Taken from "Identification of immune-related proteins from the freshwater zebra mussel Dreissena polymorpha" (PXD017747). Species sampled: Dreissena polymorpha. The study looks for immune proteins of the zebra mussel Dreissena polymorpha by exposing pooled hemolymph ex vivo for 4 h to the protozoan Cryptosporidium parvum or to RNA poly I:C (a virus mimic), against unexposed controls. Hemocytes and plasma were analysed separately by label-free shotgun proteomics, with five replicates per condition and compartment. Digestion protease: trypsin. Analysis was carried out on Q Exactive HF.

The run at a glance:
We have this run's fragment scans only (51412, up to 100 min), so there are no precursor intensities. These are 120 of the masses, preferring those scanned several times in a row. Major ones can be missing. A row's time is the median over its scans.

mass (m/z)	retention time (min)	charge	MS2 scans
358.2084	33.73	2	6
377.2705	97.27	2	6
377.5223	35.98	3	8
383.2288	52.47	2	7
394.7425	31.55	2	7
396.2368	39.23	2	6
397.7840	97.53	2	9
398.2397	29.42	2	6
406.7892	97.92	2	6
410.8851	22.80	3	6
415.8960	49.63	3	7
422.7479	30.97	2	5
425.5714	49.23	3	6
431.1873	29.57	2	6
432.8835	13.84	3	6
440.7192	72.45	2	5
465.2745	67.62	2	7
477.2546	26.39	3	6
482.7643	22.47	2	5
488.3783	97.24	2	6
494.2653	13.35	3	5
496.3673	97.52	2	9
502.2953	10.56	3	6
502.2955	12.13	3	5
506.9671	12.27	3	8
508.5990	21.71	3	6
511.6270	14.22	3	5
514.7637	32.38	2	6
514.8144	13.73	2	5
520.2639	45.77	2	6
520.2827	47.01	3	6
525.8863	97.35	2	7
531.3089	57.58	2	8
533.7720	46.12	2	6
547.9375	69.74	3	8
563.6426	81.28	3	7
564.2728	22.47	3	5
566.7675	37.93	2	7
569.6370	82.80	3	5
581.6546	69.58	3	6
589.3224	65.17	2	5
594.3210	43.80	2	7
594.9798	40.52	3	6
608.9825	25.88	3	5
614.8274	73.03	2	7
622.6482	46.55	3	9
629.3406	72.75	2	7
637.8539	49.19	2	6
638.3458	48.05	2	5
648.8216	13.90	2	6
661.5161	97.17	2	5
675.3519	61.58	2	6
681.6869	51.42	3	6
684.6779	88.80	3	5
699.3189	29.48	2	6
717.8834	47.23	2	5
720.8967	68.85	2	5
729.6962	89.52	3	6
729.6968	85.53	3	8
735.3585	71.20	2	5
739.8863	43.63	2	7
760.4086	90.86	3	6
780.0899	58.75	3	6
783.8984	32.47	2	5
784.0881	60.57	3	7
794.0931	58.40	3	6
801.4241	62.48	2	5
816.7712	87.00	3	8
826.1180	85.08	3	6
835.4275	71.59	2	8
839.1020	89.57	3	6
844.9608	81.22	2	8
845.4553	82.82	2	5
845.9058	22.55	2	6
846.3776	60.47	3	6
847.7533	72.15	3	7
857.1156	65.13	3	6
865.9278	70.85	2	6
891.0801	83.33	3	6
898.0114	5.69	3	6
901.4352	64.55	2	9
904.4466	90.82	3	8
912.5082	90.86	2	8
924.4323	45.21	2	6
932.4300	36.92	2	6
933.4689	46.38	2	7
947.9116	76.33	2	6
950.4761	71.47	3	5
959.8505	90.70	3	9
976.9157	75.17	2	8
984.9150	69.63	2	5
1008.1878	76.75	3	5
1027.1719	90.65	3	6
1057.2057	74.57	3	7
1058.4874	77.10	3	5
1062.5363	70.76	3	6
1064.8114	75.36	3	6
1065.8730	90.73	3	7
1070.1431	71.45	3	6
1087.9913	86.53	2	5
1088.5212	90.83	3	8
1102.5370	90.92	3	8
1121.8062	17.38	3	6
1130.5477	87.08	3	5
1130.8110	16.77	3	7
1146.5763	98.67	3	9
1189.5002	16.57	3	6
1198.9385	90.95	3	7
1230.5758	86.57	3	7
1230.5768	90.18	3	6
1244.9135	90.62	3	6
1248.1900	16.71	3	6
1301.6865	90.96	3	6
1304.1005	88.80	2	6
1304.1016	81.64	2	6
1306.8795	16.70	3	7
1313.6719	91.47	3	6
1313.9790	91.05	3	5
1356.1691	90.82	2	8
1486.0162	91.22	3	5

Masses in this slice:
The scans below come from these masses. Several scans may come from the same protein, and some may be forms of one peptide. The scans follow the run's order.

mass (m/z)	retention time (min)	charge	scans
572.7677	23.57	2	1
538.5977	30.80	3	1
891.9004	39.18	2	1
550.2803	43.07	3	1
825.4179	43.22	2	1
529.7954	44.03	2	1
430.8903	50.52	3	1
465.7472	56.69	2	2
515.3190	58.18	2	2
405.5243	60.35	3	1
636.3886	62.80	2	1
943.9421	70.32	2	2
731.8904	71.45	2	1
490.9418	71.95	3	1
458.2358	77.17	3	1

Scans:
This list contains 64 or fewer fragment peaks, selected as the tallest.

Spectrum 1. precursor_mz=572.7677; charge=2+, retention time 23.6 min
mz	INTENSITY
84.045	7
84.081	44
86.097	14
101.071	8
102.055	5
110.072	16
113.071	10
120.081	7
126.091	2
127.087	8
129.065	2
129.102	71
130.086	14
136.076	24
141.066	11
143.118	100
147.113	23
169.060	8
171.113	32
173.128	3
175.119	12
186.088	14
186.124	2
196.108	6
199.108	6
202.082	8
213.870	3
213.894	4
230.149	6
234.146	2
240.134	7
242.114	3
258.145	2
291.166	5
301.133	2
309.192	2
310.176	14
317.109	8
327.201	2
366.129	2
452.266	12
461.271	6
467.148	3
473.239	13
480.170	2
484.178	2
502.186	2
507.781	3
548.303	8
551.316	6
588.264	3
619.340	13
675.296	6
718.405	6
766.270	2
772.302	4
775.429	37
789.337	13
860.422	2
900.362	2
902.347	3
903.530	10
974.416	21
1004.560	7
Likeliest peptide: AVGQNSDYYK (secure)
From: Tyrosine-protein kinase (DPMN_064940, A0A9D4CD60)
Matched peaks: 147.113: y1 +K; 310.176: y2 +Y; 473.239: y3 +Y; 588.264: y4 +D; 675.296: y5 +S; 789.337: y6 +N; 974.416: y8 +GQ; 171.113: b2 +AV; 129.102: y1-H2O; 130.086: y1-NH3; 772.302: y6-NH3; 900.362: y7-NH3; 143.118: a2; 317.109: int. NSD; 366.129: int. SDY; 480.170: int. NSDY; 84.045: imm. Q-NH3; 84.081: imm. K-NH3; 101.071: imm. Q; 136.076: imm. Y

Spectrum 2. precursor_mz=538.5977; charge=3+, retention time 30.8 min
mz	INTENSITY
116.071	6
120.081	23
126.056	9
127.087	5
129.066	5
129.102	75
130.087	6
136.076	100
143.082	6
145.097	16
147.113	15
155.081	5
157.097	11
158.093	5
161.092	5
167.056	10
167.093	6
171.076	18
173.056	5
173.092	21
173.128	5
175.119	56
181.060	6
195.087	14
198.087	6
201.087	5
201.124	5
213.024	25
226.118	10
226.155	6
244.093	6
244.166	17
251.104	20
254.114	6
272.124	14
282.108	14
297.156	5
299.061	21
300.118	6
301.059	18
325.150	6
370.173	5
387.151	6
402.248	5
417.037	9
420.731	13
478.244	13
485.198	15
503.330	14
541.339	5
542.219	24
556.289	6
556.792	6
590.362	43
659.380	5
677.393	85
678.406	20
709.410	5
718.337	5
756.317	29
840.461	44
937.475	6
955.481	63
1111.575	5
Likeliest peptide: QSTADGVDYSSSLKR (secure)
From: Tyrosine-protein kinase (DPMN_064940, A0A9D4CD60)
Matched peaks: 175.119: y1 +R; 503.330: y4 +SLK; 590.362: y5 +S; 677.393: y6 +S; 840.461: y7 +Y; 420.731: y7^2; 955.481: y8 +D; 478.244: y8^2; 1111.575: y10 +GV; 556.289: y10^2; 158.093: y1-NH3; 659.380: y6-H2O; 937.475: y8-H2O; 198.087: b2-H2O; 300.118: b3-NH3; 370.173: b4-H2O; 485.198: b5-H2O; 542.219: b6-H2O; 756.317: b8-H2O; 129.102: int. GV-CO; 145.097: int. TA-CO; 155.081: int. TA-H2O; 157.097: int. GV; 173.056: int. DG; 173.092: int. TA; 173.128: int. SL-CO; 201.124: int. SL; 244.093: int. ADG; 251.104: int. YS; 272.124: int. DGV; 387.151: int. DGVD; 136.076: imm. Y; 556.792: y10^2 isotope

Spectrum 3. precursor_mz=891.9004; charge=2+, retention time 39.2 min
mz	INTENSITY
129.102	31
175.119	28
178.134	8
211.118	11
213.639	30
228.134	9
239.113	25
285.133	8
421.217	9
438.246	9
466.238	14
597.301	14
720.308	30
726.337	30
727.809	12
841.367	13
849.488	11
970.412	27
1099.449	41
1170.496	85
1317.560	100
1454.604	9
Likeliest peptide: LNTHFAEEDEYASTR (secure)
From: Tyrosine-protein kinase (DPMN_064940, A0A9D4CD60)
Matched peaks: 175.119: y1 +R; 597.301: y5; 726.337: y6 +E; 841.367: y7 +D; 970.412: y8 +E; 1099.449: y9 +E; 1170.496: y10 +A; 1317.560: y11 +F; 1454.604: y12 +H; 727.809: y12^2; 228.134: b2 +LN; 466.238: b4 +TH; 438.246: a4; 211.118: int. TH-CO; 239.113: int. TH; 285.133: int. HF

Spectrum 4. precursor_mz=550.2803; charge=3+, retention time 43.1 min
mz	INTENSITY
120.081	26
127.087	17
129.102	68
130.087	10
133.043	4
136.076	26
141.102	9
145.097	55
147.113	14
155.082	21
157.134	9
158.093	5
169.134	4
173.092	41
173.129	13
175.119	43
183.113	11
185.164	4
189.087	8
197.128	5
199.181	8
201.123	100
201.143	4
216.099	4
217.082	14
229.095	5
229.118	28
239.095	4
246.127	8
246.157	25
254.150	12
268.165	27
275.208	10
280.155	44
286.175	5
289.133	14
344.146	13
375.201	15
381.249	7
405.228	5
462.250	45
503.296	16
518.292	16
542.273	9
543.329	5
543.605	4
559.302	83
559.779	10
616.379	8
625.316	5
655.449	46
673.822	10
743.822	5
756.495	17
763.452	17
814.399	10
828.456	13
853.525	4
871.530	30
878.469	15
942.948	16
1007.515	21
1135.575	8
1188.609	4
Likeliest peptide: TAINNQEDFLKEAR (secure)
From: Tyrosine-protein kinase (DPMN_064940, A0A9D4CD60)
Matched peaks: 175.119: y1 +R; 246.157: y2 +A; 375.201: y3 +E; 503.296: y4 +K; 616.379: y5 +L; 763.452: y6 +F; 878.469: y7 +D; 1007.515: y8 +E; 1135.575: y9 +Q; 625.316: y10^2 +N; 173.092: b2 +TA; 286.175: b3 +I; 158.093: y1-NH3; 559.779: y9-NH3^2; 673.822: y11-NH3^2; 155.082: b2-H2O; 268.165: b3-H2O; 145.097: a2; 120.081: imm. F
Likely co-fragmented peptide: DLDTPGLLKK, charge 2, m/z 550.32; its peaks: 147.113: y1; 229.118: b2; 275.208: y2; 344.146: b3; 655.449: y6; 756.495: y7; 871.530: y8

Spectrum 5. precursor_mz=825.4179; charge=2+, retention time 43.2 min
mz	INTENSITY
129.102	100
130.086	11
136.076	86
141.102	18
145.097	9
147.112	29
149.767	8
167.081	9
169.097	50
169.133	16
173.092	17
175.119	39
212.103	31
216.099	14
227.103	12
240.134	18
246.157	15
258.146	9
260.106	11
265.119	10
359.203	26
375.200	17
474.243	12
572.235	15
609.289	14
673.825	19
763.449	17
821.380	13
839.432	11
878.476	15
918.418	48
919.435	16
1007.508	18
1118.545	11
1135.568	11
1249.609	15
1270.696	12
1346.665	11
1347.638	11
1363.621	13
Likeliest peptide: TAINNQEDFLKEAR as its M+1 isotope (probable) or TAIN(deam)NQEDFLKEAR (outside chance)
The 1 Da shift has two readings: isotope or deamidation.
From: Tyrosine-protein kinase (DPMN_064940, A0A9D4CD60)
Matched peaks under the best match: 175.119: y1 +R; 246.157: y2 +A; 375.200: y3 +E; 763.449: y6 +FLK; 878.476: y7 +D; 1007.508: y8 +E; 1135.568: y9 +Q; 1249.609: y10 +N; 173.092: b2 +TA; 1118.545: y9-NH3; 673.825: y11-NH3^2; 145.097: a2

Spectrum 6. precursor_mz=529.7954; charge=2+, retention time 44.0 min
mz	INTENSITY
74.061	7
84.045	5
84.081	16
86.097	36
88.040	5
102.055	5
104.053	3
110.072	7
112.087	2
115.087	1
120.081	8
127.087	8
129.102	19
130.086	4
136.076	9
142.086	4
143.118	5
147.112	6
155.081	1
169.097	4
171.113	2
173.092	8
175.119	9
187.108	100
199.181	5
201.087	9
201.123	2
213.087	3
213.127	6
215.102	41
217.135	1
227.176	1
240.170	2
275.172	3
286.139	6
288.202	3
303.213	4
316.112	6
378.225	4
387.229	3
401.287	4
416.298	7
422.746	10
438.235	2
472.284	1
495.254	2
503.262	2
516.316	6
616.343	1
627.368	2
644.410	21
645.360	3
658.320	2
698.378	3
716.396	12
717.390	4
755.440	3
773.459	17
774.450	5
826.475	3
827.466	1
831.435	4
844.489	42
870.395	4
Likeliest peptide: DVAEDILRK (secure)
From: Tyrosine-protein kinase (DPMN_064940, A0A9D4CD60)
Matched peaks: 147.112: y1 +K; 303.213: y2 +R; 416.298: y3 +L; 644.410: y5 +DI; 773.459: y6 +E; 387.229: y6^2; 844.489: y7 +A; 422.746: y7^2; 472.284: y8^2 +V; 215.102: b2 +DV; 286.139: b3 +A; 129.102: y1-H2O; 130.086: y1-NH3; 755.440: y6-H2O; 378.225: y6-H2O^2; 826.475: y7-H2O; 827.466: y7-NH3; 88.040: a1; 187.108: a2; 143.118: int. VA-CO; 171.113: int. VA; 173.092: int. AE-CO; 199.181: int. IL-CO; 201.087: int. AE; 227.176: int. IL; 316.112: int. AED; 84.045: imm. E-H2O; 84.081: imm. K-NH3; 86.097: imm. L/I; 102.055: imm. E; 112.087: imm. R-NH3
Likely co-fragmented peptide: C(cam)KLTITPDYGYGAK, charge 3, m/z 529.60; its peaks: 275.172: y3; 438.235: y4; 495.254: y5; 503.262: b4; 658.320: y6; 870.395: y8

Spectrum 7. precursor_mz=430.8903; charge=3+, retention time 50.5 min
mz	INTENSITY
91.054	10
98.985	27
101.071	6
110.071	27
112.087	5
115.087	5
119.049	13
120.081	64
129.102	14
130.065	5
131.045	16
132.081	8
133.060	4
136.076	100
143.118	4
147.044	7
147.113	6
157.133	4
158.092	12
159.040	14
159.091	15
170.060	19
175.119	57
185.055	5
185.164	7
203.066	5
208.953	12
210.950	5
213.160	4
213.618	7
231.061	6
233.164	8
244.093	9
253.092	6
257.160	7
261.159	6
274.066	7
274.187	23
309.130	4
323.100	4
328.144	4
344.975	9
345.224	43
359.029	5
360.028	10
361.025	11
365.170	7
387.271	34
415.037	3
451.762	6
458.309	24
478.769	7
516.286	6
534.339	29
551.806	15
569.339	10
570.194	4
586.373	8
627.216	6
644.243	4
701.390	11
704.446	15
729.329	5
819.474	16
Likeliest peptide: YGNHDGLFLVR (secure)
From: Tyrosine-protein kinase (DPMN_064940, A0A9D4CD60)
Matched peaks: 175.119: y1 +R; 274.187: y2 +V; 387.271: y3 +L; 534.339: y4 +F; 704.446: y6 +GL; 819.474: y7 +D; 478.769: y8^2 +H; 644.243: b6; 158.092: y1-NH3; 257.160: y2-NH3; 570.194: b5-NH3; 627.216: b6-NH3; 185.164: int. LV-CO; 213.160: int. LV; 233.164: int. LF-CO; 253.092: int. HD; 261.159: int. LF; 309.130: int. GNH; 110.071: imm. H; 112.087: imm. R-NH3; 120.081: imm. F; 136.076: imm. Y

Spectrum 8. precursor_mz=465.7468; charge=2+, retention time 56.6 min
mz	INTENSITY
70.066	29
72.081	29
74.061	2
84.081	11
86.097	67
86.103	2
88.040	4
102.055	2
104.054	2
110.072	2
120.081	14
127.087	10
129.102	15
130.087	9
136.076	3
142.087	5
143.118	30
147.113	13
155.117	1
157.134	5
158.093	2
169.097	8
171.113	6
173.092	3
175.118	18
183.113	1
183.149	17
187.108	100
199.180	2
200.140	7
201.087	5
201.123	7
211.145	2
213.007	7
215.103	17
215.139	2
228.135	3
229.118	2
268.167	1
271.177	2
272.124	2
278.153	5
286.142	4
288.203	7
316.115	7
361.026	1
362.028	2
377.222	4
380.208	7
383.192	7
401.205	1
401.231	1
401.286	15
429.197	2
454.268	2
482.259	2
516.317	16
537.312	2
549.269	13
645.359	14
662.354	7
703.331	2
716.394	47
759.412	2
Against scan 6, the neutral mass is about 128.10 Da lighter. The peaks in common include that scan's b2 and b3. Shifted by that mass: that scan's y2 to 175.118 (y1 here), y3 to 288.203 (y2 here), y5 to 516.317 (y4 here), y6 to 645.359 (y5 here), y7 to 716.394 (y6 here).
Likeliest peptide: DVAEDILR (secure)
From: Tyrosine-protein kinase (DPMN_064940, A0A9D4CD60)
Matched peaks: 175.118: y1 +R; 288.203: y2 +L; 401.286: y3 +I; 516.317: y4 +D; 645.359: y5 +E; 716.394: y6 +A; 215.103: b2 +DV; 286.142: b3 +A; 158.093: y1-NH3; 271.177: y2-NH3; 88.040: a1; 187.108: a2; 143.118: int. VA-CO; 171.113: int. VA; 173.092: int. AE-CO; 201.087: int. AE; 201.123: int. DI-CO; 229.118: int. DI; 316.115: int. AED; 429.197: int. AEDI; 72.081: imm. V; 86.097: imm. L/I; 102.055: imm. E

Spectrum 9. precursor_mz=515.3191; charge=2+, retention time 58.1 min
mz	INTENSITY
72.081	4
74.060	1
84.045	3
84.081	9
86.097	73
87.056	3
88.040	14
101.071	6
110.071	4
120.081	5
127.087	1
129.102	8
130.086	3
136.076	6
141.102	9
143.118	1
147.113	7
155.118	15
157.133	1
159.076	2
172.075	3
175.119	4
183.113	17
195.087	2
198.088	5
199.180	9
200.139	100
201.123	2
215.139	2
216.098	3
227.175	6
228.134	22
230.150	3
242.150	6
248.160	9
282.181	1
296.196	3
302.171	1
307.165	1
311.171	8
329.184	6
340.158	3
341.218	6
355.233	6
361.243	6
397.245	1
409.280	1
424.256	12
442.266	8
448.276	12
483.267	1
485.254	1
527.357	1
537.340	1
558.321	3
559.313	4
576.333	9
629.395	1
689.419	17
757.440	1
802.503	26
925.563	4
Likeliest peptide: NILLQSITK (secure)
From: Tyrosine-protein kinase (DPMN_064940, A0A9D4CD60)
Matched peaks: 147.113: y1 +K; 248.160: y2 +T; 361.243: y3 +I; 448.276: y4 +S; 576.333: y5 +Q; 689.419: y6 +L; 802.503: y7 +L; 228.134: b2 +NI; 341.218: b3 +L; 129.102: y1-H2O; 130.086: y1-NH3; 230.150: y2-H2O; 558.321: y5-H2O; 559.313: y5-NH3; 87.056: a1; 200.139: a2; 183.113: int. SI-H2O; 198.088: int. QS-H2O; 199.180: int. IL-CO; 201.123: int. SI; 215.139: int. IT; 216.098: int. QS; 227.175: int. IL; 242.150: int. LQ; 302.171: int. SIT; 311.171: int. LQS-H2O; 329.184: int. LQS; 355.233: int. LLQ; 442.266: int. LLQS; 74.060: imm. T; 84.045: imm. Q-NH3; 84.081: imm. K-NH3; 86.097: imm. L/I; 101.071: imm. Q

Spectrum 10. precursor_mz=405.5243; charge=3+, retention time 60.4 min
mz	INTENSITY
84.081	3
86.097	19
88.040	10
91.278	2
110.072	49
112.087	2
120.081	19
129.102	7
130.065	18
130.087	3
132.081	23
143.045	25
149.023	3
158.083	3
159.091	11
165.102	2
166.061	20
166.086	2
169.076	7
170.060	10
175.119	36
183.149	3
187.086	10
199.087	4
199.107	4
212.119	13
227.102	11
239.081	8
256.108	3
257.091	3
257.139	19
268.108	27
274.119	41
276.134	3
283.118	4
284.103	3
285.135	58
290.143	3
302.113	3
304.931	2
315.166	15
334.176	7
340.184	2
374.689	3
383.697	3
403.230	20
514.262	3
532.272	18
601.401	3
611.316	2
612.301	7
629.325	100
Likeliest peptide: DWFHPEIDR (secure)
From: Tyrosine-protein kinase (DPMN_064940, A0A9D4CD60)
Matched peaks: 175.119: y1 +R; 290.143: y2 +D; 403.230: y3 +I; 532.272: y4 +E; 629.325: y5 +P; 315.166: y5^2; 383.697: y6^2 +H; 302.113: b2 +DW; 514.262: y4-H2O; 611.316: y5-H2O; 612.301: y5-NH3; 374.689: y6-H2O^2; 284.103: b2-H2O; 88.040: a1; 274.119: a2; 199.107: int. PE-CO; 227.102: int. PE; 257.139: int. FH-CO; 285.135: int. FH; 340.184: int. PEI; 86.097: imm. L/I; 110.072: imm. H; 112.087: imm. R-NH3; 120.081: imm. F; 159.091: imm. W

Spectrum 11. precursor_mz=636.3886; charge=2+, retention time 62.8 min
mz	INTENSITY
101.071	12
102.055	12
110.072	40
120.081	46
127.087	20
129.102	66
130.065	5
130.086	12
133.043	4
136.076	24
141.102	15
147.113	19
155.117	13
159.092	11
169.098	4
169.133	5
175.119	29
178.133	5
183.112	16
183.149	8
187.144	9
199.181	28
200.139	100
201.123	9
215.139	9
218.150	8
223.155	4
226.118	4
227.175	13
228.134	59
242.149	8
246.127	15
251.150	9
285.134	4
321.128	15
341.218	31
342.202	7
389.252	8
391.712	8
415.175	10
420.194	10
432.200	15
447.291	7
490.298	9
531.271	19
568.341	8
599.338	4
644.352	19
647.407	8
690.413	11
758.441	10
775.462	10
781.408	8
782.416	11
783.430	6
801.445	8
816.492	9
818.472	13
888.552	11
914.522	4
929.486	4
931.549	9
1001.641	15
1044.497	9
Relative to scan 9, this peptide measures about 242.14 Da heavier. Recurring here: that scan's b2, b3 and y1. Shifted by that mass: scan 9's y2 to 490.298 (y4 here), y4 to 690.413 (y6 here), y5 to 818.472 (y7 here), y6 to 931.549 (y8 here).
Likeliest peptide: NILLQSITK(carb)AK (probable)
From: Tyrosine-protein kinase (DPMN_064940, A0A9D4CD60)
Matched peaks: 147.113: y1 +K; 218.150: y2 +A; 389.252: y3 +K(carb); 490.298: y4 +T; 690.413: y6 +SI; 818.472: y7 +Q; 931.549: y8 +L; 228.134: b2 +NI; 341.218: b3 +L; 129.102: y1-H2O; 130.086: y1-NH3; 201.123: y2-NH3; 801.445: y7-NH3; 914.522: y8-NH3; 200.139: a2; 101.071: imm. Q

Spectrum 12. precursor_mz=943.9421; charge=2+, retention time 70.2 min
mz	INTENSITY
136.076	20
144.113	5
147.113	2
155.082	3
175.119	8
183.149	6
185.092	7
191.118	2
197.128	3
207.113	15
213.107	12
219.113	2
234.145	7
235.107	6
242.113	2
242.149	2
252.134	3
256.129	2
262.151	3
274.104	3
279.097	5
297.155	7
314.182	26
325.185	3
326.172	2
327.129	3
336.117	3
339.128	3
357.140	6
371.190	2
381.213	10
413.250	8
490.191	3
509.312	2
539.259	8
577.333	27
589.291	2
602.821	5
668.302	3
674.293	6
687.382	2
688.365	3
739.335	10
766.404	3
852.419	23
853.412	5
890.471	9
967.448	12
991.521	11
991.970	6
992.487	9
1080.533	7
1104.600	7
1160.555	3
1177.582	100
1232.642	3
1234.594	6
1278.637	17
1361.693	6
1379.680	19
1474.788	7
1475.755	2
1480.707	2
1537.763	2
Likeliest peptide: AYDGTTTPLDLAENYSR (secure)
From: Tyrosine-protein kinase (DPMN_064940, A0A9D4CD60)
Matched peaks: 175.119: y1 +R; 262.151: y2 +S; 539.259: y4 +NY; 668.302: y5 +E; 739.335: y6 +A; 852.419: y7 +L; 967.448: y8 +D; 1080.533: y9 +L; 1177.582: y10 +P; 589.291: y10^2; 1278.637: y11 +T; 1379.680: y12 +T; 1537.763: y14 +GT; 235.107: b2 +AY; 1160.555: y10-NH3; 490.191: b5-H2O; 207.113: a2; 274.104: int. DGT; 279.097: int. YD; 326.172: int. PLD; 336.117: int. YDG; 136.076: imm. Y

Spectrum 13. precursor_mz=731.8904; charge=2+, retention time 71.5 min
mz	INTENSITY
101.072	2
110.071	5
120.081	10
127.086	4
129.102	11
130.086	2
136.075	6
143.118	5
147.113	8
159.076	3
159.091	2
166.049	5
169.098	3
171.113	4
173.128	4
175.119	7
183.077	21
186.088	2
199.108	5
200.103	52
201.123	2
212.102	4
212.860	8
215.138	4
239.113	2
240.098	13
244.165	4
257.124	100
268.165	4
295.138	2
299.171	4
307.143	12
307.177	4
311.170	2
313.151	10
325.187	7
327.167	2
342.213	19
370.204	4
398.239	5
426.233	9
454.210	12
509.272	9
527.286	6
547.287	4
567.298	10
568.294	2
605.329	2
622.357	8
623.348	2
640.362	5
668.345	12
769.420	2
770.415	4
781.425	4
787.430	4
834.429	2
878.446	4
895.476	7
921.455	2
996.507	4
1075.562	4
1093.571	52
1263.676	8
Likeliest peptide: AQGLPTNLTLFC(cam)K (secure)
From: Tyrosine-protein kinase (DPMN_064940, A0A9D4CD60)
Matched peaks: 147.113: y1 +K; 307.143: y2 +C(cam); 454.210: y3 +F; 567.298: y4 +L; 668.345: y5 +T; 781.425: y6 +L; 895.476: y7 +N; 996.507: y8 +T; 1093.571: y9 +P; 547.287: y9^2; 1263.676: y11 +GL; 200.103: b2 +AQ; 257.124: b3 +G; 370.204: b4 +L; 129.102: y1-H2O; 130.086: y1-NH3; 878.446: y7-NH3; 1075.562: y9-H2O; 183.077: b2-NH3; 239.113: b3-H2O; 240.098: b3-NH3; 342.213: a4; 143.118: int. GL-CO; 171.113: int. GL; 186.088: int. QG; 199.108: int. PT; 215.138: int. LT; 268.165: int. GLP; 295.138: int. PTN-H2O; 299.171: int. QGL; 313.151: int. PTN; 426.233: int. LPTN; 640.362: int. PTNLTL; 101.072: imm. Q; 120.081: imm. F

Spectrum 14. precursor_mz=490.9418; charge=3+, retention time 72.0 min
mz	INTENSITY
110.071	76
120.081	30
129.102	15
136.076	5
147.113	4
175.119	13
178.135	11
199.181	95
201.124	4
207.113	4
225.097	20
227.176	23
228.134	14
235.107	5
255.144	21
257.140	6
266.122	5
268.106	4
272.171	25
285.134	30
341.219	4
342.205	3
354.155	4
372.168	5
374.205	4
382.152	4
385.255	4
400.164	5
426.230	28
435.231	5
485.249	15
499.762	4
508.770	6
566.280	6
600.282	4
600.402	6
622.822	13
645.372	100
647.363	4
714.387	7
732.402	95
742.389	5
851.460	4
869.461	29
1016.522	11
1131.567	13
Likeliest peptide: ILLDFHSPYLPR (secure)
From: Tyrosine-protein kinase (DPMN_064940, A0A9D4CD60)
Matched peaks: 175.119: y1 +R; 272.171: y2 +P; 385.255: y3 +L; 645.372: y5 +PY; 732.402: y6 +S; 869.461: y7 +H; 435.231: y7^2; 1016.522: y8 +F; 508.770: y8^2; 1131.567: y9 +D; 566.280: y9^2; 622.822: y10^2 +L; 227.176: b2 +IL; 255.144: y2-NH3; 714.387: y6-H2O; 851.460: y7-H2O; 426.230: y7-H2O^2; 499.762: y8-H2O^2; 199.181: a2; 225.097: int. HS; 257.140: int. FH-CO; 285.134: int. FH; 354.155: int. FHS-H2O; 372.168: int. FHS; 374.205: int. PYL; 400.164: int. DFH; 110.071: imm. H; 120.081: imm. F; 136.076: imm. Y

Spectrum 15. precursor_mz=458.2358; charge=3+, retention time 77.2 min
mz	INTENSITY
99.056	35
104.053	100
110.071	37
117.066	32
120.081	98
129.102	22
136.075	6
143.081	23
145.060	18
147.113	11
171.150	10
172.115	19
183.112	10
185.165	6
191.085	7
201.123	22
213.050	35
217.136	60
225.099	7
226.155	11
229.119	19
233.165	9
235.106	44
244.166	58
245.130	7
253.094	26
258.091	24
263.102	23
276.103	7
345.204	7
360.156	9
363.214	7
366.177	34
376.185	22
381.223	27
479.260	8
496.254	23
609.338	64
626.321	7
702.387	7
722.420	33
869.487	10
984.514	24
Likeliest peptide: GSMLDFLLDHPK (secure)
From: Tyrosine-protein kinase (DPMN_064940, A0A9D4CD60)
Matched peaks: 147.113: y1 +K; 244.166: y2 +P; 381.223: y3 +H; 496.254: y4 +D; 609.338: y5 +L; 722.420: y6 +L; 869.487: y7 +F; 984.514: y8 +D; 145.060: b2 +GS; 276.103: b3 +M; 129.102: y1-H2O; 226.155: y2-H2O; 363.214: y3-H2O; 258.091: b3-H2O; 117.066: a2; 201.123: int. LD-CO; 217.136: int. ML-CO; 225.099: int. DH-CO; 229.119: int. LD; 235.106: int. DF-CO; 245.130: int. ML; 253.094: int. DH; 263.102: int. DF; 360.156: int. MLD; 366.177: int. LDH; 376.185: int. LDF; 479.260: int. LLDH; 104.053: imm. M; 110.071: imm. H; 120.081: imm. F

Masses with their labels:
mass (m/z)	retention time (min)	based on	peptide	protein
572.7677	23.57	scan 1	AVGQNSDYYK	Tyrosine-protein kinase (A0A9D4CD60)
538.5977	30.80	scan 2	QSTADGVDYSSSLKR	Tyrosine-protein kinase (A0A9D4CD60)
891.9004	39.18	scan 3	LNTHFAEEDEYASTR	Tyrosine-protein kinase (A0A9D4CD60)
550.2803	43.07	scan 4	TAINNQEDFLKEAR	Tyrosine-protein kinase (A0A9D4CD60)
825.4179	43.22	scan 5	TAINNQEDFLKEAR as its M+1 isotope	Tyrosine-protein kinase (A0A9D4CD60)
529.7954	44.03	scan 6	DVAEDILRK	Tyrosine-protein kinase (A0A9D4CD60)
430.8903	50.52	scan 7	YGNHDGLFLVR	Tyrosine-protein kinase (A0A9D4CD60)
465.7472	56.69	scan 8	DVAEDILR	Tyrosine-protein kinase (A0A9D4CD60)
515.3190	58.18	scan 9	NILLQSITK	Tyrosine-protein kinase (A0A9D4CD60)
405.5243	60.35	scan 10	DWFHPEIDR	Tyrosine-protein kinase (A0A9D4CD60)
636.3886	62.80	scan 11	NILLQSITK(carb)AK	Tyrosine-protein kinase (A0A9D4CD60)
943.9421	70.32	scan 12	AYDGTTTPLDLAENYSR	Tyrosine-protein kinase (A0A9D4CD60)
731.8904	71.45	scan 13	AQGLPTNLTLFC(cam)K	Tyrosine-protein kinase (A0A9D4CD60)
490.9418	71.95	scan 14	ILLDFHSPYLPR	Tyrosine-protein kinase (A0A9D4CD60)
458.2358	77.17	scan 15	GSMLDFLLDHPK	Tyrosine-protein kinase (A0A9D4CD60)

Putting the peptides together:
- Scans 1, 2, 3, 4, 5, 6, 7, 8, 9, 10, 11, 12, 13, 14 and 15: 14 peptides of Tyrosine-protein kinase (DPMN_064940, A0A9D4CD60). These scans cover residues 62-70, 75-85, 144-156, 290-318, 339-347, 569-583, 676-689, 723-734, 769-779, 788-797 and 892-906 of its 916 residues.